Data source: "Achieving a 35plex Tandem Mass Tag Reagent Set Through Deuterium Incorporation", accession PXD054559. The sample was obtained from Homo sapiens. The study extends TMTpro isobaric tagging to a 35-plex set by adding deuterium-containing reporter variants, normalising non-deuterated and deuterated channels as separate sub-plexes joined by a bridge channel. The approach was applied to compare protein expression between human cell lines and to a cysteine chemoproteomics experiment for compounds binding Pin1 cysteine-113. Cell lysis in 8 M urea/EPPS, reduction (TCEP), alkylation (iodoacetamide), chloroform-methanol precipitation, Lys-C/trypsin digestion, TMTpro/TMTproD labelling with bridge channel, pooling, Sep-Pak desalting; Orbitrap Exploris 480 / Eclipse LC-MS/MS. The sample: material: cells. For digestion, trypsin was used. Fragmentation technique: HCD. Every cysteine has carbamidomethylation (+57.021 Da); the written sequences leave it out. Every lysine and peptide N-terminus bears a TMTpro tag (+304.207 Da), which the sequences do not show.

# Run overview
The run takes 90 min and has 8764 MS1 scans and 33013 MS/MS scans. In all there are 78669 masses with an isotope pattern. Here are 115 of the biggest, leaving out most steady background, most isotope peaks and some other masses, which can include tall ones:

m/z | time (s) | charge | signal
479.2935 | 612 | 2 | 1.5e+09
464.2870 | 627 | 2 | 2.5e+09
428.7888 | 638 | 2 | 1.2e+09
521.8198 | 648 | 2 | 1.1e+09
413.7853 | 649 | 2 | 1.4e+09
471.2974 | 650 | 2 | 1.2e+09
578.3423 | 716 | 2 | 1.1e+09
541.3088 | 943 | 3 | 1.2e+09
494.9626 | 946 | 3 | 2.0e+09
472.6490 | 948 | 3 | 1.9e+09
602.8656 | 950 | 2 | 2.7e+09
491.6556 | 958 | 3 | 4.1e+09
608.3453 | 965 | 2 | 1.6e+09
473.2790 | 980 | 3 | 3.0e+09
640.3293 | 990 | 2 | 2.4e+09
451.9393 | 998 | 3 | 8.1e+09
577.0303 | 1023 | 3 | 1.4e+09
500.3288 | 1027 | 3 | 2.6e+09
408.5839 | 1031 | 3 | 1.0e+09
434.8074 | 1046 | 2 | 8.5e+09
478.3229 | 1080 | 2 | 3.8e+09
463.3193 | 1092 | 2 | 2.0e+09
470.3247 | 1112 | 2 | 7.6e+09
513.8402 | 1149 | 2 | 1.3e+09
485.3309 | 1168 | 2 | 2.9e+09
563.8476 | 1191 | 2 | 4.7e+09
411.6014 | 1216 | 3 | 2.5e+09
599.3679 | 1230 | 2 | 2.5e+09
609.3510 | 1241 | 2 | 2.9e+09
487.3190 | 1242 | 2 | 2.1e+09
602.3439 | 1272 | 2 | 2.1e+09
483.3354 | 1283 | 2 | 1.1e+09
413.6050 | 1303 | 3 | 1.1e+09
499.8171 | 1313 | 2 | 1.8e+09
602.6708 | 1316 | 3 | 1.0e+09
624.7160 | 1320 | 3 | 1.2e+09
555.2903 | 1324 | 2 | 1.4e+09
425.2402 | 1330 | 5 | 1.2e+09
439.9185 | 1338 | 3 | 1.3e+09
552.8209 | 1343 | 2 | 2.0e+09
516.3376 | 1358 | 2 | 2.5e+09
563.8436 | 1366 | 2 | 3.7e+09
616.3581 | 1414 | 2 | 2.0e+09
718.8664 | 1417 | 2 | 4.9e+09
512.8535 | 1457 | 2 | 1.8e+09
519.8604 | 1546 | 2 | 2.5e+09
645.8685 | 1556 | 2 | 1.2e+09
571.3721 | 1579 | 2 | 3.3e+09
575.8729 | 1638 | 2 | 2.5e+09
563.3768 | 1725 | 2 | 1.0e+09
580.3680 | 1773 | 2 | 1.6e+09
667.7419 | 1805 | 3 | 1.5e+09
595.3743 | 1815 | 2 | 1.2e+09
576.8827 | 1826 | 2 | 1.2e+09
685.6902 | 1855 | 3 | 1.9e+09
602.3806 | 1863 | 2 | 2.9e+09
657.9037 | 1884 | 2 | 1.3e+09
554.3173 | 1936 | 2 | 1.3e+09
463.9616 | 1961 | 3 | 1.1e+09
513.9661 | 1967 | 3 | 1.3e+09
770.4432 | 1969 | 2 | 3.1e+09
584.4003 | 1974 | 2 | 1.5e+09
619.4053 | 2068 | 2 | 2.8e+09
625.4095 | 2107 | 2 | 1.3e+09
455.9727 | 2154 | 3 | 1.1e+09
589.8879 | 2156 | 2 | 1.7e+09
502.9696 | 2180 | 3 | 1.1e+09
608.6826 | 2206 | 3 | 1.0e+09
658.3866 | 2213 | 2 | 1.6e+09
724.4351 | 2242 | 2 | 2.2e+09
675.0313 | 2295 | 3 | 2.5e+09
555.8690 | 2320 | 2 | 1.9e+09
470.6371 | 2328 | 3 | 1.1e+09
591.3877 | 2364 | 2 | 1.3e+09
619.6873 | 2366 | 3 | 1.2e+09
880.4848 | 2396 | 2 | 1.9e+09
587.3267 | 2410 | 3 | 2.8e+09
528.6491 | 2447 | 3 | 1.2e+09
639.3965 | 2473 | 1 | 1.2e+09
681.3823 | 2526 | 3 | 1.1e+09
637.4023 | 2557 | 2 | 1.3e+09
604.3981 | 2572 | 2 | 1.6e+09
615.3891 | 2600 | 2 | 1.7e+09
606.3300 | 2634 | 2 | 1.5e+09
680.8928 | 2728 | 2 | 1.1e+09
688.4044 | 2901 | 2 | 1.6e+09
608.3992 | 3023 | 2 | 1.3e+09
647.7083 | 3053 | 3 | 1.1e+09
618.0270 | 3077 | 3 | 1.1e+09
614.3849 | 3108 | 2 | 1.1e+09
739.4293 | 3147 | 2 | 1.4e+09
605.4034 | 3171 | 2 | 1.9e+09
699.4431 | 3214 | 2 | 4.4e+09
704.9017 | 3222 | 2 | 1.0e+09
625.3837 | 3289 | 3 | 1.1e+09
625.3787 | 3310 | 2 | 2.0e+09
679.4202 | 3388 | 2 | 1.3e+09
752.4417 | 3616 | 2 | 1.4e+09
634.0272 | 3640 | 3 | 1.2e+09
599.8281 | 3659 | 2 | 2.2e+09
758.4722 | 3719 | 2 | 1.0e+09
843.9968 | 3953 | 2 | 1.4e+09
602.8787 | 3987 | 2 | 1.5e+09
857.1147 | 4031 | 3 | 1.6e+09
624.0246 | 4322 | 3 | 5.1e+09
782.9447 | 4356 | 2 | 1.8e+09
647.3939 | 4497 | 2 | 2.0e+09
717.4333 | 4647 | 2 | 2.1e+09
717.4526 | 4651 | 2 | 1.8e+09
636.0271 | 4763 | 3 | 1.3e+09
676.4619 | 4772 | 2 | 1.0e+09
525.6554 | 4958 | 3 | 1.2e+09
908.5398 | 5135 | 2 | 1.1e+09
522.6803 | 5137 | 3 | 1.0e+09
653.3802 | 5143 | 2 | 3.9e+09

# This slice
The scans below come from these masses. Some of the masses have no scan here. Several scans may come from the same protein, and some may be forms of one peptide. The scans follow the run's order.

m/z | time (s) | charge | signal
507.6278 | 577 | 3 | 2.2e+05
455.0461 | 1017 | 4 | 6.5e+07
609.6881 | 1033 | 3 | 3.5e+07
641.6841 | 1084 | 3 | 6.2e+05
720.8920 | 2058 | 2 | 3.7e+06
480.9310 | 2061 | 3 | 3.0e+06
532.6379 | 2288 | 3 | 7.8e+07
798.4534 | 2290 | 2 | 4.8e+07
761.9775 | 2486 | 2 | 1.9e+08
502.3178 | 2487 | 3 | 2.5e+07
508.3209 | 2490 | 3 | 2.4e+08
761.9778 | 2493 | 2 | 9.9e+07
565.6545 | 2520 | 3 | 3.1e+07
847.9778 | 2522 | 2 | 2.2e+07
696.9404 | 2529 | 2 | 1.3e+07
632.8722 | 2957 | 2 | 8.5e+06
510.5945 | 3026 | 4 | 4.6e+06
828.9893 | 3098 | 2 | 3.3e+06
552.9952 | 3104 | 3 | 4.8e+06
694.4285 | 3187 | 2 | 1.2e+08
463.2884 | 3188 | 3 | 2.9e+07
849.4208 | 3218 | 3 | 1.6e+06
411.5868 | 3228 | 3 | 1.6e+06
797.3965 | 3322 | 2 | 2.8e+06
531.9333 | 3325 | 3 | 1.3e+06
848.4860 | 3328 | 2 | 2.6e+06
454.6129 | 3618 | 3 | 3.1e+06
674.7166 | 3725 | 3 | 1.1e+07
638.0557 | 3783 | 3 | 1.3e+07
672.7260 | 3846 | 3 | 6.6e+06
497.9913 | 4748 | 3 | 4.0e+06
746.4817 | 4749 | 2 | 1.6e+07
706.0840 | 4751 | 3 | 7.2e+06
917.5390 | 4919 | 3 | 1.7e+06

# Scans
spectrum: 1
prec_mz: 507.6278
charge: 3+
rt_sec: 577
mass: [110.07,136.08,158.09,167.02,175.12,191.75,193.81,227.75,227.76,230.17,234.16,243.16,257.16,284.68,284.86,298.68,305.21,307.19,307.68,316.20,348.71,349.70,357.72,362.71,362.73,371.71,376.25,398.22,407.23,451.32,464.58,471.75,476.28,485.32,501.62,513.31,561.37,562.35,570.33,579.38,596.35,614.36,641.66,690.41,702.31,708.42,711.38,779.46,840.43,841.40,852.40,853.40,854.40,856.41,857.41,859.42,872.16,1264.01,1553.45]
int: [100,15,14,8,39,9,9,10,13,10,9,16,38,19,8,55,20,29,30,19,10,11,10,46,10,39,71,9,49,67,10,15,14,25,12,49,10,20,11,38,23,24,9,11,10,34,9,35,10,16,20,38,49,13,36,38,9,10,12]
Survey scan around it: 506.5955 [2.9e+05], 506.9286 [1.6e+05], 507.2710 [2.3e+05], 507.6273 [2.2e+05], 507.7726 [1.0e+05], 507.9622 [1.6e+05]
Annotated peaks: 451.32 -> y(1) +K | 579.38 -> y(2) +Q | 708.42 -> y(3) +E | 779.46 -> y(4) +A | 376.25 -> b(1) +A | 513.31 -> b(2) +H | 257.16 -> b(2) 2+ | 614.36 -> b(3) +T | 307.68 -> b(3) 2+ | 371.71 -> b(4) 2+ +Q | 407.23 -> b(5) 2+ +A | 471.75 -> b(6) 2+ +E | 561.37 -> y(2)-H2O | 562.35 -> y(2)-NH3 | 690.41 -> y(3)-H2O | 596.35 -> b(3)-H2O | 298.68 -> b(3)-H2O 2+ | 362.71 -> b(4)-H2O 2+ | 398.22 -> b(5)-H2O 2+ | 485.32 -> a(2) | 501.62 -> p-H2O 3+ | 110.07 -> Imm-H | 305.21 -> tag ion
Possible identities:
1. AHTQAEQK, probability 0.99
From: Max-like protein X (MLX, Q9UH92)

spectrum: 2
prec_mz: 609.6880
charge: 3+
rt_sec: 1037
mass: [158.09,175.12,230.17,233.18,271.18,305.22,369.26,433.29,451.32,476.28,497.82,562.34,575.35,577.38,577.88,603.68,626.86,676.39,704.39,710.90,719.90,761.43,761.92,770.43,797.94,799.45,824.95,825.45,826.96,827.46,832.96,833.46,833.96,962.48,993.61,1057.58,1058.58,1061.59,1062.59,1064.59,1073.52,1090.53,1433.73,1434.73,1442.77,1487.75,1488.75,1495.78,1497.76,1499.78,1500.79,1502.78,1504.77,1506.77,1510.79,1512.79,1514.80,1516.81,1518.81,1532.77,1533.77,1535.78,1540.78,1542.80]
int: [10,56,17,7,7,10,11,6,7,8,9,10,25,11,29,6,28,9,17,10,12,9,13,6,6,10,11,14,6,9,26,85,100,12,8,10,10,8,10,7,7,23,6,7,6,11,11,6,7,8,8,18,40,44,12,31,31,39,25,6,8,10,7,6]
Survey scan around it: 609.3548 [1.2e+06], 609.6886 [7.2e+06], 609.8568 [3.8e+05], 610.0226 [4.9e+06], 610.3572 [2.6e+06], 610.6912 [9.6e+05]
Annotated peaks: 175.12 -> y(1) +R | 476.28 -> y(4) +STL | 575.35 -> y(5) +V | 704.39 -> y(6) +E | 962.48 -> y(8) +EE | 1090.53 -> y(9) +Q | 369.26 -> b(1) 2+ +K | 433.29 -> b(2) 2+ +Q | 497.82 -> b(3) 2+ +E | 562.34 -> b(4) 2+ +E | 626.86 -> b(5) 2+ +E | 676.39 -> b(6) 2+ +V | 719.90 -> b(7) 2+ +S | 770.43 -> b(8) 2+ +T | 158.09 -> y(1)-NH3 | 271.18 -> y(2)-NH3 | 1073.52 -> y(9)-NH3 | 710.90 -> b(7)-H2O 2+ | 761.43 -> b(8)-H2O 2+ | 761.92 -> b(8)-NH3 2+ | 603.68 -> p-H2O 3+ | 305.22 -> tag ion
Possible identities:
1. KQEEEVSTLR, probability 0.99
From: Max-like protein X (MLX, Q9UH92)

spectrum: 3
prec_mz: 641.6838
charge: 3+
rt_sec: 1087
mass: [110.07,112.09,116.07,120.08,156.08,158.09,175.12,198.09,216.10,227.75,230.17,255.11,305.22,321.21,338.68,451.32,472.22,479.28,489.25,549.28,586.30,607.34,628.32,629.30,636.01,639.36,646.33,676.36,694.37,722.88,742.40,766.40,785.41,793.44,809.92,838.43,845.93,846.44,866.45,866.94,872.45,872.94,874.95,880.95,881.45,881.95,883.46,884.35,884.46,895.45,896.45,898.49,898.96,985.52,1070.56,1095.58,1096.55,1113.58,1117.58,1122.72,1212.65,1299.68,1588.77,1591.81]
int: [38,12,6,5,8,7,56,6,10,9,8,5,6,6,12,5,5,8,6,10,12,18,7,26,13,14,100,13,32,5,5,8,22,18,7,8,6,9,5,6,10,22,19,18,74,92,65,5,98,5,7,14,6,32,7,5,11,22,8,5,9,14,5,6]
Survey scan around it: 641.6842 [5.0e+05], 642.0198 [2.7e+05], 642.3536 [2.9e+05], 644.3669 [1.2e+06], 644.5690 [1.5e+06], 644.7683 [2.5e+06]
Annotated peaks: 175.12 -> y(1) +R | 549.28 -> y(4) +PYN | 646.33 -> y(5) +P | 722.88 -> y(12) 2+ | 766.40 -> y(13) 2+ +S | 479.28 -> b(2) +SS | 607.34 -> b(3) +Q | 694.37 -> b(4) +S | 793.44 -> b(5) +V | 639.36 -> b(9) 2+ | 158.09 -> y(1)-NH3 | 629.30 -> y(5)-NH3 | 785.41 -> y(6)-NH3 | 898.49 -> y(7)-NH3 | 985.52 -> y(8)-NH3 | 1113.58 -> y(9)-NH3 | 1212.65 -> y(10)-NH3 | 1299.68 -> y(11)-NH3 | 676.36 -> b(4)-H2O | 866.45 -> b(13)-NH3 2+ | 636.01 -> p-NH3 3+ | 198.09 -> int. SQ-H2O | 216.10 -> int. SQ | 472.22 -> int. PPYN | 112.09 -> Imm-R-NH3 | 305.22 -> tag ion | 866.94 -> b(13)-NH3 2+ isotope
Possible identities:
1. SSQSVQSIRPPYNR, probability 0.99
From: Nuclear receptor coactivator 3 (NCOA3, Q9Y6Q9)

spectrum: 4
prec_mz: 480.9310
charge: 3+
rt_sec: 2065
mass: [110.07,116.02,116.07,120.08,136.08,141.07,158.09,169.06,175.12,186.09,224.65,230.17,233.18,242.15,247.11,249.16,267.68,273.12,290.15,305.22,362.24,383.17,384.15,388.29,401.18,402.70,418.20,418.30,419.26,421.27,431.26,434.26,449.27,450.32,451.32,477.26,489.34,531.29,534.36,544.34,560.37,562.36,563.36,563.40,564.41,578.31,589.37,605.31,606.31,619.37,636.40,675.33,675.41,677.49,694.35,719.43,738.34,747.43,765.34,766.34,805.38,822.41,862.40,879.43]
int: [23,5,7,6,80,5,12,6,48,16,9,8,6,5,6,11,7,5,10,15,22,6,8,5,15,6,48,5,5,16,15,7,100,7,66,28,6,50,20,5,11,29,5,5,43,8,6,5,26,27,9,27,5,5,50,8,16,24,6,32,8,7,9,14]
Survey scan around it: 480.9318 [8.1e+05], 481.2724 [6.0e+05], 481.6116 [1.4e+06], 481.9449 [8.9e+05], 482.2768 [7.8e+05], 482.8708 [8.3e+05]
Annotated peaks: 175.12 -> y(1) +R | 290.15 -> y(2) +D | 418.20 -> y(3) +Q | 531.29 -> y(4) +I | 694.35 -> y(5) +Y | 822.41 -> y(6) +Q | 879.43 -> y(7) +G | 362.24 -> b(1) +G | 449.27 -> b(2) +S | 619.37 -> b(4) +IG | 747.43 -> b(5) +Q | 158.09 -> y(1)-NH3 | 273.12 -> y(2)-NH3 | 401.18 -> y(3)-NH3 | 805.38 -> y(6)-NH3 | 402.70 -> y(6)-H2O 2+ | 862.40 -> y(7)-NH3 | 431.26 -> b(2)-H2O | 544.34 -> b(3)-H2O | 421.27 -> a(2) | 534.36 -> a(3) | 719.43 -> a(5) | 186.09 -> int. GQ | 242.15 -> int. IQ | 136.08 -> Imm-Y | 305.22 -> tag ion
Possible identities:
1. GSIGQYIQDR, probability 0.99
From: Ubiquitin carboxyl-terminal hydrolase CYLD (CYLD, Q9NQC7)

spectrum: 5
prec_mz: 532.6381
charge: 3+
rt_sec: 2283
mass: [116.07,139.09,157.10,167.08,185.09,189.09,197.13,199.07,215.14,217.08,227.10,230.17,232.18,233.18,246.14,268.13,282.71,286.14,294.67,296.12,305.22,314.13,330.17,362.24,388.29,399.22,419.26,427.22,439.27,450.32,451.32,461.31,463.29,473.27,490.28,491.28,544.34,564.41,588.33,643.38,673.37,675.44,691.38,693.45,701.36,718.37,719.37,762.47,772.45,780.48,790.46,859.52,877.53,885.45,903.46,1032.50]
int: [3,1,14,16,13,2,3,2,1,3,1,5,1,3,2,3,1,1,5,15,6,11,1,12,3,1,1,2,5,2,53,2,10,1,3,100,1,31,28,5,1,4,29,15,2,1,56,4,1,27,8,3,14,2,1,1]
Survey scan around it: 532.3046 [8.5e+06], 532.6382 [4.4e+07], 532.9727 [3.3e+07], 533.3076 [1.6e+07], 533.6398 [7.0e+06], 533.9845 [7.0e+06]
Annotated peaks: 451.32 -> y(1) +K | 564.41 -> y(2) +L | 282.71 -> y(2) 2+ | 693.45 -> y(3) +E | 780.48 -> y(4) +S | 877.53 -> y(5) +P | 439.27 -> y(5) 2+ | 362.24 -> b(1) +G | 491.28 -> b(2) +E | 588.33 -> b(3) +P | 719.37 -> b(4) +M | 903.46 -> b(6) +PS | 1032.50 -> b(7) +E | 675.44 -> y(3)-H2O | 762.47 -> y(4)-H2O | 859.52 -> y(5)-H2O | 473.27 -> b(2)-H2O | 701.36 -> b(4)-H2O | 885.45 -> b(6)-H2O | 463.29 -> a(2) | 691.38 -> a(4) | 157.10 -> int. PS-CO | 167.08 -> int. PS-H2O | 185.09 -> int. PS | 189.09 -> int. SE-CO | 199.07 -> int. SE-H2O | 217.08 -> int. SE | 227.10 -> int. EP | 296.12 -> int. PSE-H2O | 314.13 -> int. PSE | 330.17 -> int. SEL | 427.22 -> int. PSEL | 305.22 -> tag ion
Possible identities:
1. GEPMPSELK, probability 0.99
From: Glyoxylate reductase/hydroxypyruvate reductase (GRHPR, Q9UBQ7)

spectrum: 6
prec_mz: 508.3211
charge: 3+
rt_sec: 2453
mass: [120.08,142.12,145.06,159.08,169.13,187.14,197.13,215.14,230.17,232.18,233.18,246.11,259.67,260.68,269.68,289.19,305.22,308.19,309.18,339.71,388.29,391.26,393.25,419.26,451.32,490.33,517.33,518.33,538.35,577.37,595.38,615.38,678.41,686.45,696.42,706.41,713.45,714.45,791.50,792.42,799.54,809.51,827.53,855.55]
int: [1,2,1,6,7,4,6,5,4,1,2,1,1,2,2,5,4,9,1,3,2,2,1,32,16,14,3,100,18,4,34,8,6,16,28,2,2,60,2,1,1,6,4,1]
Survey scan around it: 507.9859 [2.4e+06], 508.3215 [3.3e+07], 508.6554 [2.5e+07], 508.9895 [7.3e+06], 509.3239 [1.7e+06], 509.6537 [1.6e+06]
Annotated peaks: 451.32 -> y(1) +K | 538.35 -> y(2) +S | 269.68 -> y(2) 2+ | 595.38 -> y(3) +G | 696.42 -> y(4) +T | 809.51 -> y(5) +I | 419.26 -> b(1) +N | 518.33 -> b(2) +V | 615.38 -> b(3) +P | 714.45 -> b(4) +V | 827.53 -> b(5) +I | 260.68 -> y(2)-H2O 2+ | 577.37 -> y(3)-H2O | 289.19 -> y(3)-H2O 2+ | 678.41 -> y(4)-H2O | 339.71 -> y(4)-H2O 2+ | 791.50 -> y(5)-H2O | 391.26 -> a(1) | 490.33 -> a(2) | 686.45 -> a(4) | 799.54 -> a(5) | 145.06 -> int. GS | 159.08 -> int. TG | 169.13 -> int. VP-CO | 187.14 -> int. IT-CO | 197.13 -> int. VP | 215.14 -> int. IT | 246.11 -> int. TGS | 305.22 -> tag ion
Possible identities:
1. NVPVITGSK, probability 0.99
From: Prohibitin 1 (PHB1, P35232)

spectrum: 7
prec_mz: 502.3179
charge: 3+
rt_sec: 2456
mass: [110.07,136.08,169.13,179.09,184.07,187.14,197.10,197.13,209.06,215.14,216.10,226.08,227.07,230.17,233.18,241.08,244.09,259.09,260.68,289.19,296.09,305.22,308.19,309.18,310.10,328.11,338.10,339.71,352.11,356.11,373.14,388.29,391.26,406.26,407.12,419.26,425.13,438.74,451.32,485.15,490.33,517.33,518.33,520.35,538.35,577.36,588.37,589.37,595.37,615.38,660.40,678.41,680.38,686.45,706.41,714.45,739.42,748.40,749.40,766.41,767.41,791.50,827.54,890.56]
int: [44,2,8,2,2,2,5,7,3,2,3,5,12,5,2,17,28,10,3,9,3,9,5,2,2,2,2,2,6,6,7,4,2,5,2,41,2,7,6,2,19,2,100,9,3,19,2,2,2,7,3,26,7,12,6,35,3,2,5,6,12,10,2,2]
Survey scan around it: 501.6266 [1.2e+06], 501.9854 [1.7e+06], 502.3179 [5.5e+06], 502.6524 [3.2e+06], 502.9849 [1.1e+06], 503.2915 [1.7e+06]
Annotated peaks: none
Possible identities: unidentified

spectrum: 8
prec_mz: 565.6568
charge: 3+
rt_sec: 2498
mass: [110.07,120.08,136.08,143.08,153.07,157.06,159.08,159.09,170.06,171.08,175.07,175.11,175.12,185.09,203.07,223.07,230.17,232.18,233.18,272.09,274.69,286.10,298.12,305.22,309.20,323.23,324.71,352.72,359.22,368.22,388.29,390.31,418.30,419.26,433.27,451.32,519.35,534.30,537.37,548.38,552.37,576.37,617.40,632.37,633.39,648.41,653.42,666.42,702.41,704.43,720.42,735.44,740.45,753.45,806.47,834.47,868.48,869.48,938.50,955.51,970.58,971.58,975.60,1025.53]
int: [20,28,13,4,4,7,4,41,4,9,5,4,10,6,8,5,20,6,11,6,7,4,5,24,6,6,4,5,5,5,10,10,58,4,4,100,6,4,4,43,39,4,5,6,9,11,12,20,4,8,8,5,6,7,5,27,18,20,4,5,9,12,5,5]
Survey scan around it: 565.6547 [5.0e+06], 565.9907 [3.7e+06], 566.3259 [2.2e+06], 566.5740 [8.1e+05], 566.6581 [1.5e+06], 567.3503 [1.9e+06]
Annotated peaks: 451.32 -> y(1) +K | 552.37 -> y(2) +T | 653.42 -> y(3) +T | 740.45 -> y(4) +S | 418.30 -> b(1) +L | 666.42 -> b(3) +FT | 753.45 -> b(4) +S | 868.48 -> b(5) +D | 955.51 -> b(6) +S | 648.41 -> b(3)-H2O | 735.44 -> b(4)-H2O | 390.31 -> a(1) | 537.37 -> a(2) | 157.06 -> int. SS-H2O | 175.07 -> int. SS | 203.07 -> int. SD | 120.08 -> Imm-F | 305.22 -> tag ion
Possible identities:
1. LFTSDSSTTK, probability 0.99
From: Cell division cycle protein 27 homolog (CDC27, P30260)

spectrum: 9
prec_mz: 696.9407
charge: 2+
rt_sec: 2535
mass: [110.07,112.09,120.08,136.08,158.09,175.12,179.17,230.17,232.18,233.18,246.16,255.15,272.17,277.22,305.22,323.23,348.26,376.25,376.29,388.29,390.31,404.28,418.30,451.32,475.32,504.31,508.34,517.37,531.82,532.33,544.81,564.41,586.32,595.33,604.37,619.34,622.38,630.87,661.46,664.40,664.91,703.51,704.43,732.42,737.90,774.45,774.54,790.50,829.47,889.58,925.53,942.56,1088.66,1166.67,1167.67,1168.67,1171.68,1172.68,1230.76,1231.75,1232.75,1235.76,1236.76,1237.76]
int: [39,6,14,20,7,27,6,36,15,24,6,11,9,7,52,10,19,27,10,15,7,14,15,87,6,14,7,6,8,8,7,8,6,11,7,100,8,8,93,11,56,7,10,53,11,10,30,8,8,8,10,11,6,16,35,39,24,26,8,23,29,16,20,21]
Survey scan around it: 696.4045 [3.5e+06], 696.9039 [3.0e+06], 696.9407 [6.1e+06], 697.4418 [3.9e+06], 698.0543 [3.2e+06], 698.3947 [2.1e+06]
Annotated peaks: 451.32 -> y(1) +K | 564.41 -> y(2) +L | 661.46 -> y(3) +P | 774.54 -> y(4) +L | 376.25 -> b(1) +A | 504.31 -> b(2) +Q | 619.34 -> b(3) +D | 732.42 -> b(4) +L | 829.47 -> b(5) +P | 942.56 -> b(6) +L | 925.53 -> b(6)-NH3 | 348.26 -> a(1) | 704.43 -> a(4) | 305.22 -> tag ion
Possible identities:
1. AQDLPLK, probability 0.99
From: Extended synaptotagmin-1 (ESYT1, Q9BSJ8)

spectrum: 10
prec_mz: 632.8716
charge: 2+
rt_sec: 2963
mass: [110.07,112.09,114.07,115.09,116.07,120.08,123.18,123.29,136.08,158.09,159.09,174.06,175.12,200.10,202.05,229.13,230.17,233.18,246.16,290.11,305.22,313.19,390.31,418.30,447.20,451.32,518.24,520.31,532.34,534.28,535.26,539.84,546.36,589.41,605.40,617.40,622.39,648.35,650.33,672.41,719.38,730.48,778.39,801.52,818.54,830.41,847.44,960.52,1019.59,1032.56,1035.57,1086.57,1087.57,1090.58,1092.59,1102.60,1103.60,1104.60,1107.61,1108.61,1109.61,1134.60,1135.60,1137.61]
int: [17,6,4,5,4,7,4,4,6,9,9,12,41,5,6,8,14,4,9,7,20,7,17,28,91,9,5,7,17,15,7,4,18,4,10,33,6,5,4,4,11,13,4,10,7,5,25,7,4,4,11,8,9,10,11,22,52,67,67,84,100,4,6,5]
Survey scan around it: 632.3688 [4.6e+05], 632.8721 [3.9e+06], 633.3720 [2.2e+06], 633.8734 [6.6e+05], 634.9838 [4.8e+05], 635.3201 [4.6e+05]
Annotated peaks: 175.12 -> y(1) +R | 246.16 -> y(2) +A | 535.26 -> y(4) +AW(diox) | 648.35 -> y(5) +I | 719.38 -> y(6) +A | 847.44 -> y(7) +Q | 418.30 -> b(1) +I | 546.36 -> b(2) +Q | 617.40 -> b(3) +A | 730.48 -> b(4) +I | 801.52 -> b(5) +A | 1019.59 -> b(6) +W(diox) | 158.09 -> y(1)-NH3 | 229.13 -> y(2)-NH3 | 447.20 -> y(3)-NH3 | 518.24 -> y(4)-NH3 | 830.41 -> y(7)-NH3 | 390.31 -> a(1) | 313.19 -> int. QAI | 112.09 -> Imm-R-NH3 | 159.09 -> Imm-W | 305.22 -> tag ion
Possible identities:
1. IQAIAW(diox)AR, probability 0.90
From: CTP synthase 1 (CTPS1, P17812)

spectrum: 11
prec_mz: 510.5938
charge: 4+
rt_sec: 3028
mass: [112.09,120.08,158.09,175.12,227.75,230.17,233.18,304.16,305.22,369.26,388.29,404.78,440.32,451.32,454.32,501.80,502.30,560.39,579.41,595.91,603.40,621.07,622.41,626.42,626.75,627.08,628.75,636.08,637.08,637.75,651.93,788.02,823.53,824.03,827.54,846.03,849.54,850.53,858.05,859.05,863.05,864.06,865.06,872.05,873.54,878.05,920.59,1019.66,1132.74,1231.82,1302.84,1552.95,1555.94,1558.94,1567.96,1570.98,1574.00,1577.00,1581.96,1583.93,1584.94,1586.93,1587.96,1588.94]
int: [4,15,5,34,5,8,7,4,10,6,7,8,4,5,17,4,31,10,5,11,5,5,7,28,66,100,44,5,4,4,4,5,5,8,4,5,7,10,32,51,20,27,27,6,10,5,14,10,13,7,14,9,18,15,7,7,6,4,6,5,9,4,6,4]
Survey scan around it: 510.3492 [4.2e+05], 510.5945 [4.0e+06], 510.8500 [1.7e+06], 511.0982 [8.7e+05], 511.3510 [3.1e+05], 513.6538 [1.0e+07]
Annotated peaks: 175.12 -> y(1) +R | 304.16 -> y(2) +E | 849.54 -> y(4) +LK | 920.59 -> y(5) +A | 1019.66 -> y(6) +V | 1132.74 -> y(7) +L | 1231.82 -> y(8) +V | 1302.84 -> y(9) +A | 651.93 -> y(9) 2+ | 369.26 -> b(1) 2+ +K | 404.78 -> b(2) 2+ +A | 454.32 -> b(3) 2+ +V | 560.39 -> b(5) 2+ +LV | 595.91 -> b(6) 2+ +A | 579.41 -> b(8) 3+ +LK | 622.41 -> b(9) 3+ +E | 158.09 -> y(1)-NH3 | 112.09 -> Imm-R-NH3 | 305.22 -> tag ion
Possible identities:
1. KAVLVALKER, probability 0.99
From: Valine--tRNA ligase (VARS1, P26640)

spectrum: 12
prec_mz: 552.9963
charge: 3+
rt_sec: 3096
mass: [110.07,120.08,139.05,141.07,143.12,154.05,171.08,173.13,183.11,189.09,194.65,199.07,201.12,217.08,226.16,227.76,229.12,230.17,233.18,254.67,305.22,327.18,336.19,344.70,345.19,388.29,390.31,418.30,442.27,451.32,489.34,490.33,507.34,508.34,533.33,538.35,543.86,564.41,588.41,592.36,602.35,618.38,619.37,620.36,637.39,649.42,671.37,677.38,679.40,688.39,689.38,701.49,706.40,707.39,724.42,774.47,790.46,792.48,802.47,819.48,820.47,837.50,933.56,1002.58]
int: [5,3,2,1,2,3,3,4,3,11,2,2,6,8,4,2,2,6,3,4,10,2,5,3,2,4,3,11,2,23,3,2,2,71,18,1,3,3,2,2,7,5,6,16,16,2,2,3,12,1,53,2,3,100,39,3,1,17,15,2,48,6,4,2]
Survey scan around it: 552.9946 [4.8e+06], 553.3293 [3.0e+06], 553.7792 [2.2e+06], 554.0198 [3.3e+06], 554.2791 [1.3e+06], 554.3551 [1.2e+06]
Annotated peaks: 451.32 -> y(1) +K | 226.16 -> y(1) 2+ | 508.34 -> y(2) +G | 254.67 -> y(2) 2+ | 637.39 -> y(3) +E | 724.42 -> y(4) +S | 837.50 -> y(5) +I | 418.30 -> b(1) +L | 533.33 -> b(2) +D | 620.36 -> b(3) +S | 707.39 -> b(4) +S | 820.47 -> b(5) +I | 933.56 -> b(6) +I | 490.33 -> y(2)-H2O | 619.37 -> y(3)-H2O | 602.35 -> b(3)-H2O | 689.38 -> b(4)-H2O | 802.47 -> b(5)-H2O | 1002.58 -> b(7)-H2O | 390.31 -> a(1) | 592.36 -> a(3) | 679.40 -> a(4) | 792.48 -> a(5) | 173.13 -> int. SI-CO | 183.11 -> int. SI-H2O | 189.09 -> int. SE-CO | 199.07 -> int. SE-H2O | 201.12 -> int. SI | 217.08 -> int. SE | 305.22 -> tag ion
Possible identities:
1. LDSSIISEGK, probability 0.99
From: Cell division cycle protein 27 homolog (CDC27, P30260)

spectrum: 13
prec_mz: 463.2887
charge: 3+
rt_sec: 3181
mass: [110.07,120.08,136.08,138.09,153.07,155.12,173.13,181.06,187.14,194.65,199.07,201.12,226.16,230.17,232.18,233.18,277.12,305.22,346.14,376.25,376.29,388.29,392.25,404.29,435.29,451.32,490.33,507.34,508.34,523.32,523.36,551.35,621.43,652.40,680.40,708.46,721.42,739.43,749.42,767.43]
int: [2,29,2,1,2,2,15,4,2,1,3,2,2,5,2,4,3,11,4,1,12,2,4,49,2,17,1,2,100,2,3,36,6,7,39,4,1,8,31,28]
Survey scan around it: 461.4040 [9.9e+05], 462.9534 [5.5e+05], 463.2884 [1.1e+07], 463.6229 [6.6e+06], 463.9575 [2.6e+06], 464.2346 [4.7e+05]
Annotated peaks: 451.32 -> y(1) +K | 226.16 -> y(1) 2+ | 508.34 -> y(2) +G | 621.43 -> y(3) +I | 708.46 -> y(4) +S | 404.29 -> b(1) +V | 551.35 -> b(2) +F | 680.40 -> b(3) +E | 767.43 -> b(4) +S | 490.33 -> y(2)-H2O | 749.42 -> b(4)-H2O | 376.29 -> a(1) | 523.36 -> a(2) | 652.40 -> a(3) | 739.43 -> a(4) | 173.13 -> int. SI-CO | 201.12 -> int. SI | 277.12 -> int. FE | 120.08 -> Imm-F | 305.22 -> tag ion
Possible identities:
1. VFESIGK, probability 0.99
From: Prohibitin 1 (PHB1, P35232)

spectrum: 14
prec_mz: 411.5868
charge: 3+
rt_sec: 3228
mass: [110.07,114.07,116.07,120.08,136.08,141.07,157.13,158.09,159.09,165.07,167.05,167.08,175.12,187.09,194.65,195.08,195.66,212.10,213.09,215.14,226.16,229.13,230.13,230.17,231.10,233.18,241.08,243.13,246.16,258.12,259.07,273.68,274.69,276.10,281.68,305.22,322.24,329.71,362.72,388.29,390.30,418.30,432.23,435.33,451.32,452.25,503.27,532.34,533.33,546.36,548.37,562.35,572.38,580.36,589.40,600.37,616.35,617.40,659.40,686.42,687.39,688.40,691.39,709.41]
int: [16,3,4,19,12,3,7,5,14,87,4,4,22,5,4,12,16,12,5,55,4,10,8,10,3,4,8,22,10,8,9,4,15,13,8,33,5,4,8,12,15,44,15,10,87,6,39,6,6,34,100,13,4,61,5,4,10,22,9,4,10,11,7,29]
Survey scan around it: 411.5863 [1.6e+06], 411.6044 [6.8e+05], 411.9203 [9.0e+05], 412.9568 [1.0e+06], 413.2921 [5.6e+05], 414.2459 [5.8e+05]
Relative to scan 10, this peptide measures about 31.99 Da lighter. Shared peaks include scan 10's b(1), b(2), b(3), y(1) and y(2). Moved by the same mass: scan 10's y(4) to 503.27, y(5) to 616.35, y(6) to 687.39.
Annotated peaks: 175.12 -> y(1) +R | 246.16 -> y(2) +A | 432.23 -> y(3) +W | 503.27 -> y(4) +A | 616.35 -> y(5) +I | 687.39 -> y(6) +A | 418.30 -> b(1) +I | 546.36 -> b(2) +Q | 617.40 -> b(3) +A | 158.09 -> y(1)-NH3 | 229.13 -> y(2)-NH3 | 600.37 -> b(3)-NH3 | 390.30 -> a(1) | 589.40 -> a(3) | 159.09 -> Imm-W | 305.22 -> tag ion
Possible identities:
1. IQAIAWAR, probability 0.99
From: CTP synthase 1 (CTPS1, P17812)

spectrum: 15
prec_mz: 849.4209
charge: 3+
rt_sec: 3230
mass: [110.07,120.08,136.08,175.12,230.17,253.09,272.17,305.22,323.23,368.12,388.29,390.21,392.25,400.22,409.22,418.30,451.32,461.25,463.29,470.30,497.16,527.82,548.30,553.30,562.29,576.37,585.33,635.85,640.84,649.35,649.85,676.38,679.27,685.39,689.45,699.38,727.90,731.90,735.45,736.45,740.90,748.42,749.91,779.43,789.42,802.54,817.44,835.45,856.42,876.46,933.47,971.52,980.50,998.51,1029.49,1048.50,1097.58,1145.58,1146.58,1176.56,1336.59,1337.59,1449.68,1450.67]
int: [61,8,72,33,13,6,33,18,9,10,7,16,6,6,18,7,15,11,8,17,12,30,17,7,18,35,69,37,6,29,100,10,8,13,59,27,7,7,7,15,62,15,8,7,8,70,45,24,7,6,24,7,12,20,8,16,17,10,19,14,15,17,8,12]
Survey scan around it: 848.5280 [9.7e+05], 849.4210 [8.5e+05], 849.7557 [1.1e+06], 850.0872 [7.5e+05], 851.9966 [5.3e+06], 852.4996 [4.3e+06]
Annotated peaks: 175.12 -> y(1) +R | 390.21 -> y(3) +SQ | 461.25 -> y(4) +A | 562.29 -> y(5) +T | 789.42 -> y(7) +NL | 876.46 -> y(8) +S | 933.47 -> y(9) +G | 1048.50 -> y(10) +D | 1176.56 -> y(11) +Q | 1336.59 -> y(12) +C | 1449.68 -> y(13) +I | 548.30 -> b(3) +AGD | 649.35 -> b(4) +T | 748.42 -> b(5) +V | 835.45 -> b(6) +S | 998.51 -> b(7) +Y | 1097.58 -> b(8) +V | 817.44 -> b(6)-H2O | 980.50 -> b(7)-H2O | 400.22 -> int. NLTA | 136.08 -> Imm-Y | 305.22 -> tag ion | 1337.59 -> y(12) isotope
Possible identities:
1. AGDTVSYVICQDGSNLTASQR, probability 0.99
From: DNA polymerase alpha catalytic subunit (POLA1, P09884)

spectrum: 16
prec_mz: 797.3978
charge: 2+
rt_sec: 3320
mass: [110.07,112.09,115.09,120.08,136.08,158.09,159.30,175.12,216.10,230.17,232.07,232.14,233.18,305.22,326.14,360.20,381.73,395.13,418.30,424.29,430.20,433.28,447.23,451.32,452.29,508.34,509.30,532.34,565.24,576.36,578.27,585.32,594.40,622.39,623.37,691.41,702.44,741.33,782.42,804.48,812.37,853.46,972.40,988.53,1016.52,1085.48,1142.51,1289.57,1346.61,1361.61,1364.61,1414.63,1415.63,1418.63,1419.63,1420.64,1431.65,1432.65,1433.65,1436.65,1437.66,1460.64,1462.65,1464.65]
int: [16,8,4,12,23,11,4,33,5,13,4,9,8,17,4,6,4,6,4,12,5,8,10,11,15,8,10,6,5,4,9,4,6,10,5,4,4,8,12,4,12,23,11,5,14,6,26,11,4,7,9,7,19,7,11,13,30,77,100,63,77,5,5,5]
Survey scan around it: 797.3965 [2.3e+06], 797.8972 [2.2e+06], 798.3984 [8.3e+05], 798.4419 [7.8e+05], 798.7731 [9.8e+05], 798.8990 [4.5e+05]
Annotated peaks: 175.12 -> y(1) +R | 232.14 -> y(2) +G | 360.20 -> y(3) +Q | 447.23 -> y(4) +S | 578.27 -> y(5) +M | 741.33 -> y(6) +Y | 812.37 -> y(7) +A | 972.40 -> y(8) +C | 1085.48 -> y(9) +L | 1142.51 -> y(10) +G | 452.29 -> b(1) +F | 509.30 -> b(2) +G | 622.39 -> b(3) +L | 782.42 -> b(4) +C | 853.46 -> b(5) +A | 1016.52 -> b(6) +Y | 158.09 -> y(1)-NH3 | 430.20 -> y(4)-NH3 | 424.29 -> a(1) | 594.40 -> a(3) | 988.53 -> a(6) | 112.09 -> Imm-R-NH3 | 120.08 -> Imm-F | 136.08 -> Imm-Y | 305.22 -> tag ion
Possible identities:
1. FGLCAYMSQGR, probability 0.99
From: Valine--tRNA ligase (VARS1, P26640)

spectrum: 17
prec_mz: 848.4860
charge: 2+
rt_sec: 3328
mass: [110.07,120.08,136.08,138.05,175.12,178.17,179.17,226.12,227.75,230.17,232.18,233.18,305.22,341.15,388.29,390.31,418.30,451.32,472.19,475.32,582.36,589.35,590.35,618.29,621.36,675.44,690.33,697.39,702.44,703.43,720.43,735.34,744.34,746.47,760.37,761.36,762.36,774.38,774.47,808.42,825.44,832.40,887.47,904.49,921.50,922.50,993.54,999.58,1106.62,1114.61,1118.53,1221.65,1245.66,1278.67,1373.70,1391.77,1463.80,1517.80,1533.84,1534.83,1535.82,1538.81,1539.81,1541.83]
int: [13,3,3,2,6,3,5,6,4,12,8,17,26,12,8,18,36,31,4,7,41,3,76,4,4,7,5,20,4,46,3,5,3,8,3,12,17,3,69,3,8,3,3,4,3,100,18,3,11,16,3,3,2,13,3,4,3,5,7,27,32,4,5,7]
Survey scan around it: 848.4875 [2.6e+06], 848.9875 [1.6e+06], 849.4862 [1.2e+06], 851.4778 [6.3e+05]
Annotated peaks: 451.32 -> y(1) +K | 582.36 -> y(2) +M | 697.39 -> y(3) +D | 825.44 -> y(4) +Q | 922.50 -> y(5) +P | 993.54 -> y(6) +A | 1106.62 -> y(7) +L | 1221.65 -> y(8) +D | 1278.67 -> y(9) +G | 418.30 -> b(1) +I | 475.32 -> b(2) +G | 590.35 -> b(3) +D | 703.43 -> b(4) +L | 774.47 -> b(5) +A | 999.58 -> b(7) +PQ | 1114.61 -> b(8) +D | 1245.66 -> b(9) +M | 808.42 -> y(4)-NH3 | 904.49 -> y(5)-H2O | 390.31 -> a(1) | 675.44 -> a(4) | 746.47 -> a(5) | 226.12 -> int. PQ | 341.15 -> int. PQD | 472.19 -> int. PQDM | 305.22 -> tag ion
Possible identities:
1. IGDLAPQDMK, probability 0.99
From: Rho GTPase-activating protein 18 (ARHGAP18, Q8N392)

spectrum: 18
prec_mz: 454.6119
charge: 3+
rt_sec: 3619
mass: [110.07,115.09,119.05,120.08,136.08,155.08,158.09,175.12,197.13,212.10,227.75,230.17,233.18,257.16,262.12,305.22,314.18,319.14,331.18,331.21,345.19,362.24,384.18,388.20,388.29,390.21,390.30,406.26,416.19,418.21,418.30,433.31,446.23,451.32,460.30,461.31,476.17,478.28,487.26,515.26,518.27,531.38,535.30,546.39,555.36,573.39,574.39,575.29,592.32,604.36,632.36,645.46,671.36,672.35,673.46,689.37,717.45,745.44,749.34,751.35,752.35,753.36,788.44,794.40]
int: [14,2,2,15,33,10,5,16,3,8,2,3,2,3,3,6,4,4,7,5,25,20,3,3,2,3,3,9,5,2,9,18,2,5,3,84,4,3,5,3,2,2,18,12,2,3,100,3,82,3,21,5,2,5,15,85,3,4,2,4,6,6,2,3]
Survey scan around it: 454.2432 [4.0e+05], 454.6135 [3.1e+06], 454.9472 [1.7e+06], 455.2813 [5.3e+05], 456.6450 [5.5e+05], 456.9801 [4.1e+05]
Annotated peaks: 175.12 -> y(1) +R | 331.21 -> y(3) +GV | 478.28 -> y(4) +F | 535.30 -> y(5) +G | 592.32 -> y(6) +G | 689.37 -> y(7) +P | 345.19 -> y(7) 2+ | 788.44 -> y(8) +V | 362.24 -> b(1) +G | 461.31 -> b(2) +V | 574.39 -> b(3) +L | 673.46 -> b(4) +V | 158.09 -> y(1)-NH3 | 257.16 -> y(2)-NH3 | 314.18 -> y(3)-NH3 | 518.27 -> y(5)-NH3 | 575.29 -> y(6)-NH3 | 672.35 -> y(7)-NH3 | 433.31 -> a(2) | 546.39 -> a(3) | 645.46 -> a(4) | 155.08 -> int. PG | 197.13 -> int. VP | 212.10 -> int. PGG | 262.12 -> int. GGF | 319.14 -> int. GGFG | 416.19 -> int. PGGFG | 515.26 -> int. PGGFGV | 120.08 -> Imm-F | 305.22 -> tag ion
Possible identities:
1. GVLVPGGFGVR, probability 0.99
From: CTP synthase 1 (CTPS1, P17812)

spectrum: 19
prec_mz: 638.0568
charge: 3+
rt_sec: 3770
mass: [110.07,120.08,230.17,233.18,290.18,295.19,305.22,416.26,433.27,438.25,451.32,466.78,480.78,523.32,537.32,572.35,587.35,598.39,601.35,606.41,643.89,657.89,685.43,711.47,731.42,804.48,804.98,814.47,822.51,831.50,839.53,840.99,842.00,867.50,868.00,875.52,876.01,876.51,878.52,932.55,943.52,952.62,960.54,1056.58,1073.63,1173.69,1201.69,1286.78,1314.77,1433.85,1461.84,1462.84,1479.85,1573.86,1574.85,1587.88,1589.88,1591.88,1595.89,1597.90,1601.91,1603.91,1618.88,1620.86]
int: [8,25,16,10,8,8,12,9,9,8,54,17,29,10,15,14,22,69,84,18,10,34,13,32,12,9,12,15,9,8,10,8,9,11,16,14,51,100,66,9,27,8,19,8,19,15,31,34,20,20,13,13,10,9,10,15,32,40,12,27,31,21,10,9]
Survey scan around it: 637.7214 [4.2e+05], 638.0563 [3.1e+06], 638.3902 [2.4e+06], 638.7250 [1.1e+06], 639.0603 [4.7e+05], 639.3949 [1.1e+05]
Annotated peaks: 451.32 -> y(1) +K | 598.39 -> y(2) +F | 711.47 -> y(3) +L | 839.53 -> y(4) +Q | 952.62 -> y(5) +L | 433.27 -> b(1) +Q | 295.19 -> b(2) 2+ +R | 831.50 -> b(4) +LE | 416.26 -> b(4) 2+ | 960.54 -> b(5) +E | 480.78 -> b(5) 2+ | 1073.63 -> b(6) +L | 537.32 -> b(6) 2+ | 1201.69 -> b(7) +Q | 601.35 -> b(7) 2+ | 1314.77 -> b(8) +L | 657.89 -> b(8) 2+ | 1461.84 -> b(9) +F | 731.42 -> b(9) 2+ | 822.51 -> y(4)-NH3 | 572.35 -> b(2)-NH3 | 685.43 -> b(3)-NH3 | 814.47 -> b(4)-NH3 | 943.52 -> b(5)-NH3 | 932.55 -> a(5) | 1173.69 -> a(7) | 1286.78 -> a(8) | 1433.85 -> a(9) | 120.08 -> Imm-F | 305.22 -> tag ion | 1462.84 -> b(9) isotope
Possible identities:
1. QRLEELQLFK, probability 0.99
From: Pseudouridylate synthase 7 homolog (PUS7, Q96PZ0)

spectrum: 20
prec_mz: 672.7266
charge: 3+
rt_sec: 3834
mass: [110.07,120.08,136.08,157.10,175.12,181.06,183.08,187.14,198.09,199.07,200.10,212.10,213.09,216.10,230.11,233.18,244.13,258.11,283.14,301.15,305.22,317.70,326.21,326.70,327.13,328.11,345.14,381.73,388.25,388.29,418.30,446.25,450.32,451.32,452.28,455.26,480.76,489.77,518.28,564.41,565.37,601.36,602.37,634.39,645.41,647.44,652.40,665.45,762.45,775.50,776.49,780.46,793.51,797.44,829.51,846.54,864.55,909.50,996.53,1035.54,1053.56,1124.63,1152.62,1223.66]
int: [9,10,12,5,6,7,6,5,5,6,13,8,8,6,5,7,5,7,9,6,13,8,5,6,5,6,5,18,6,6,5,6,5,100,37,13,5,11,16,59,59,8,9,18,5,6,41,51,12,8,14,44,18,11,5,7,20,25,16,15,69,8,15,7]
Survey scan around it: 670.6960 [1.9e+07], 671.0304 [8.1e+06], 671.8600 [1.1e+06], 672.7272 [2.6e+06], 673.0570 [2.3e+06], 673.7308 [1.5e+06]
Annotated peaks: 451.32 -> y(1) +K | 564.41 -> y(2) +L | 665.45 -> y(3) +T | 793.51 -> y(4) +Q | 864.55 -> y(5) +A | 452.28 -> b(1) +F | 565.37 -> b(2) +L | 652.40 -> b(3) +S | 780.46 -> b(4) +Q | 909.50 -> b(5) +E | 996.53 -> b(6) +S | 1053.56 -> b(7) +G | 1152.62 -> b(8) +V | 1223.66 -> b(9) +A | 647.44 -> y(3)-H2O | 775.50 -> y(4)-H2O | 776.49 -> y(4)-NH3 | 388.25 -> y(4)-H2O 2+ | 846.54 -> y(5)-H2O | 634.39 -> b(3)-H2O | 762.45 -> b(4)-H2O | 1035.54 -> b(7)-H2O | 1124.63 -> a(8) | 157.10 -> int. GV | 198.09 -> int. SQ-H2O | 200.10 -> int. AQ | 212.10 -> int. QT-H2O | 216.10 -> int. SQ | 230.11 -> int. QT | 244.13 -> int. SGV | 258.11 -> int. QE | 283.14 -> int. AQT-H2O | 301.15 -> int. AQT | 327.13 -> int. SQE-H2O | 345.14 -> int. SQE | 120.08 -> Imm-F | 305.22 -> tag ion
Possible identities:
1. FLSQESGVAQTLK, probability 0.99
From: Rho GTPase-activating protein 18 (ARHGAP18, Q8N392)

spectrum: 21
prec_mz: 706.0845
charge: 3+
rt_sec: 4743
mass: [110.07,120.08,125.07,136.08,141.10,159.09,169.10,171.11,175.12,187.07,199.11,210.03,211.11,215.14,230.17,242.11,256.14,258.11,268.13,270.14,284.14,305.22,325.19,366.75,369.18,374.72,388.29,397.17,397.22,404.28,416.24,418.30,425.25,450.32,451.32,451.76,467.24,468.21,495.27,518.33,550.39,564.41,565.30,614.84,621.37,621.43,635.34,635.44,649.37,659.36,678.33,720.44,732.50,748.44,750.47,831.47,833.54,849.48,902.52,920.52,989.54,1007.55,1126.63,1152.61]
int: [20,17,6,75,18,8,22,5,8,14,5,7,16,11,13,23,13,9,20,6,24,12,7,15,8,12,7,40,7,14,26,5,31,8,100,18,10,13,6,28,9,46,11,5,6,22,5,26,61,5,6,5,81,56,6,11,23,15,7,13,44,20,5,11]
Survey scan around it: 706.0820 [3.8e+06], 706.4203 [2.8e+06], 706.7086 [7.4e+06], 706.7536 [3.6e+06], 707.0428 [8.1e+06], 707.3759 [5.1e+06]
Annotated peaks: 451.32 -> y(1) +K | 564.41 -> y(2) +L | 635.44 -> y(3) +A | 732.50 -> y(4) +P | 366.75 -> y(4) 2+ | 833.54 -> y(5) +T | 404.28 -> b(1) +V | 518.33 -> b(2) +N | 649.37 -> b(3) +M | 748.44 -> b(4) +V | 849.48 -> b(5) +T | 920.52 -> b(6) +A | 1007.55 -> b(7) +S | 831.47 -> b(5)-H2O | 902.52 -> b(6)-H2O | 989.54 -> b(7)-H2O | 1152.61 -> b(8)-H2O | 621.37 -> a(3) | 720.44 -> a(4) | 141.10 -> int. PA-CO | 169.10 -> int. PA | 171.11 -> int. TP-CO | 199.11 -> int. TP | 215.14 -> int. IT | 270.14 -> int. TPA | 136.08 -> Imm-Y | 305.22 -> tag ion
Possible identities:
1. VNMVTASYITPALK, probability 0.99
From: Alpha-aminoadipic semialdehyde synthase, mitochondrial (AASS, Q9UDR5)

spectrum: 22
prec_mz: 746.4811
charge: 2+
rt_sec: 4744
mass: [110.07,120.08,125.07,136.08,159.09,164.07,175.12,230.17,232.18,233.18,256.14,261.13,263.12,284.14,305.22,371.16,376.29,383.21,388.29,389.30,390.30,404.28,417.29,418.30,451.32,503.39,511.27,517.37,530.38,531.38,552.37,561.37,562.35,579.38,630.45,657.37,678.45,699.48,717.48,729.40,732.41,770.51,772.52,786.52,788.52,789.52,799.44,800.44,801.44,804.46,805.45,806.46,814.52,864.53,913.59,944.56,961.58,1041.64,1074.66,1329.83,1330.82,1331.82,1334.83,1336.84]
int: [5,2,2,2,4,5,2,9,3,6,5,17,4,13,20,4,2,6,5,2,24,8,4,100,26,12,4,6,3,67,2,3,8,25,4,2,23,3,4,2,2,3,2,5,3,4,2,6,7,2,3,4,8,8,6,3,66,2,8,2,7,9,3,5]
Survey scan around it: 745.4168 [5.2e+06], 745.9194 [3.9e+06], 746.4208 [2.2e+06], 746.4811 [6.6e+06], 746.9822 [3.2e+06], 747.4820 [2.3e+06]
Annotated peaks: 451.32 -> y(1) +K | 579.38 -> y(2) +Q | 678.45 -> y(3) +V | 864.53 -> y(4) +W | 961.58 -> y(5) +P | 1074.66 -> y(6) +I | 418.30 -> b(1) +L | 531.38 -> b(2) +I | 814.52 -> b(4) +PW | 913.59 -> b(5) +V | 1041.64 -> b(6) +Q | 561.37 -> y(2)-H2O | 562.35 -> y(2)-NH3 | 944.56 -> y(5)-NH3 | 390.30 -> a(1) | 503.39 -> a(2) | 786.52 -> a(4) | 256.14 -> int. PW-CO | 284.14 -> int. PW | 383.21 -> int. PWV | 511.27 -> int. PWVQ | 159.09 -> Imm-W | 305.22 -> tag ion
Possible identities:
1. LIPWVQK, probability 0.99
From: Prohibitin 1 (PHB1, P35232) (or a close relative)

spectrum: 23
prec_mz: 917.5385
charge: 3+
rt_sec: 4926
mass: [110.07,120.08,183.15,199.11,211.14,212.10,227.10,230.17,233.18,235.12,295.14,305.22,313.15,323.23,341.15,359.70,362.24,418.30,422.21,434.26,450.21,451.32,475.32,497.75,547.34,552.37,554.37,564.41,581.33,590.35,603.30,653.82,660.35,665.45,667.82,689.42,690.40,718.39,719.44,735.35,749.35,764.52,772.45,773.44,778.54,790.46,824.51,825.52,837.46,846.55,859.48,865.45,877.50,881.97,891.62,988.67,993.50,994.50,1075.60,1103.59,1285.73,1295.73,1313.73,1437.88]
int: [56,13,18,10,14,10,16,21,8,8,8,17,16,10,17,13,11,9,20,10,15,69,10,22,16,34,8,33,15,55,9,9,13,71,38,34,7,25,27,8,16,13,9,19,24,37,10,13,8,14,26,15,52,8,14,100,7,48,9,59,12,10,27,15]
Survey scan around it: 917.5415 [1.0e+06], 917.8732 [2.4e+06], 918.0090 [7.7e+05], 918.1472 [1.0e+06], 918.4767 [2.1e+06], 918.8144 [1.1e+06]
Annotated peaks: 451.32 -> y(1) +K | 564.41 -> y(2) +L | 665.45 -> y(3) +T | 778.54 -> y(4) +L | 891.62 -> y(5) +L | 988.67 -> y(6) +P | 1437.88 -> y(10) | 719.44 -> y(10) 2+ | 824.51 -> y(12) 2+ +PL | 362.24 -> b(1) +G | 475.32 -> b(2) +L | 590.35 -> b(3) +D | 689.42 -> b(4) +V | 790.46 -> b(5) +T | 877.50 -> b(6) +S | 1103.59 -> b(8) +PE | 1313.73 -> b(10) +PL | 881.97 -> b(14) 2+ | 554.37 -> y(7)-H2O 2+ | 772.45 -> b(5)-H2O | 859.48 -> b(6)-H2O | 1075.60 -> a(8) | 1285.73 -> a(10) | 183.15 -> int. PL-CO | 199.11 -> int. PT | 211.14 -> int. PL | 227.10 -> int. PE | 235.12 -> int. HP | 295.14 -> int. PTN-H2O | 313.15 -> int. PTN | 450.21 -> int. PTNH | 660.35 -> int. PLPTNH | 110.07 -> Imm-H | 305.22 -> tag ion
Possible identities:
1. GLDVTSPEPLPTNHPLLTLK, probability 0.99
From: Glyoxylate reductase/hydroxypyruvate reductase (GRHPR, Q9UBQ7)

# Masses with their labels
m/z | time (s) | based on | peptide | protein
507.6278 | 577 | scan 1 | AHTQAEQK | MLX
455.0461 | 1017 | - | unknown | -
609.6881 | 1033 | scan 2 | KQEEEVSTLR | MLX
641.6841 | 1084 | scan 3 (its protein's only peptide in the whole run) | SSQSVQSIRPPYNR | NCOA3 (rests on one peptide)
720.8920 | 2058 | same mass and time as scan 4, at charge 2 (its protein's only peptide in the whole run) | GSIGQYIQDR | CYLD (rests on one peptide)
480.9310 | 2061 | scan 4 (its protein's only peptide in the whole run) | GSIGQYIQDR | CYLD (rests on one peptide)
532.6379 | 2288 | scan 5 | GEPMPSELK | GRHPR
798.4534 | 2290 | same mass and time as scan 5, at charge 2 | GEPMPSELK | GRHPR
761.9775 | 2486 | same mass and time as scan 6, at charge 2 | NVPVITGSK | PHB1
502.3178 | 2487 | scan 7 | unknown | -
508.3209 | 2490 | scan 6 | NVPVITGSK | PHB1
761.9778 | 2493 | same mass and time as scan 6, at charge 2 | NVPVITGSK | PHB1
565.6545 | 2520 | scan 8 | LFTSDSSTTK | CDC27
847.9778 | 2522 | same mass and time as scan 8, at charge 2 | LFTSDSSTTK | CDC27
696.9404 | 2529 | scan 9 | AQDLPLK | ESYT1
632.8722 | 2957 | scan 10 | IQAIAW(diox)AR | CTPS1
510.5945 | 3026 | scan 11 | KAVLVALKER | VARS1
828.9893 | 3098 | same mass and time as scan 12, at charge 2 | LDSSIISEGK | CDC27
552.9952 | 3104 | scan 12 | LDSSIISEGK | CDC27
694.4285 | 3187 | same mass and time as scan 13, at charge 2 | VFESIGK | PHB1
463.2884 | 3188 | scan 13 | VFESIGK | PHB1
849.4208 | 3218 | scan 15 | AGDTVSYVICQDGSNLTASQR | POLA1
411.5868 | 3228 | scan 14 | IQAIAWAR | CTPS1
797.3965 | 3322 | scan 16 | FGLCAYMSQGR | VARS1
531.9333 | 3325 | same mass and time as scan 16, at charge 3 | FGLCAYMSQGR | VARS1
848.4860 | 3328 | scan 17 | IGDLAPQDMK | ARHGAP18
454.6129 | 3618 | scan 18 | GVLVPGGFGVR | CTPS1
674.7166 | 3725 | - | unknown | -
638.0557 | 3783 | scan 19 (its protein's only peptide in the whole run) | QRLEELQLFK | PUS7 (rests on one peptide)
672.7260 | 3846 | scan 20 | FLSQESGVAQTLK | ARHGAP18
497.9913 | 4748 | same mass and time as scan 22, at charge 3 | LIPWVQK | PHB1 (or a close relative)
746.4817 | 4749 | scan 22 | LIPWVQK | PHB1 (or a close relative)
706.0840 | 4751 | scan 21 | VNMVTASYITPALK | AASS
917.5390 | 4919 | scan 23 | GLDVTSPEPLPTNHPLLTLK | GRHPR

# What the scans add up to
- Scans 1 and 2: 2 peptides of Max-like protein X (MLX, Q9UH92). These scans cover residues 133-140 and 193-202 of its 298 residues.
- Scans 5 and 23: 2 peptides of Glyoxylate reductase/hydroxypyruvate reductase (GRHPR, Q9UBQ7). These scans cover residues 267-286 and 319-327 of its 328 residues.
- Scans 6, 13 and 22: 3 peptides of Prohibitin 1 (PHB1, P35232). These scans cover residues 5-11, 57-63 and 75-83 of its 272 residues. 1 of the peptides could also come from a close relative.
- Scans 8 and 12: 2 peptides of Cell division cycle protein 27 homolog (CDC27, P30260). These scans cover residues 381-390 and 432-441 of its 824 residues.
- Scans 10, 14 and 18: 2 peptides of CTP synthase 1 (CTPS1, P17812). These scans cover residues 366-376 and 382-389 of its 591 residues.
- Scans 11 and 16: 2 peptides of Valine--tRNA ligase (VARS1, P26640). These scans cover residues 638-647 and 924-934 of its 1264 residues.
- Scans 17 and 20: 2 peptides of Rho GTPase-activating protein 18 (ARHGAP18, Q8N392). These scans cover residues 276-285 and 608-620 of its 663 residues.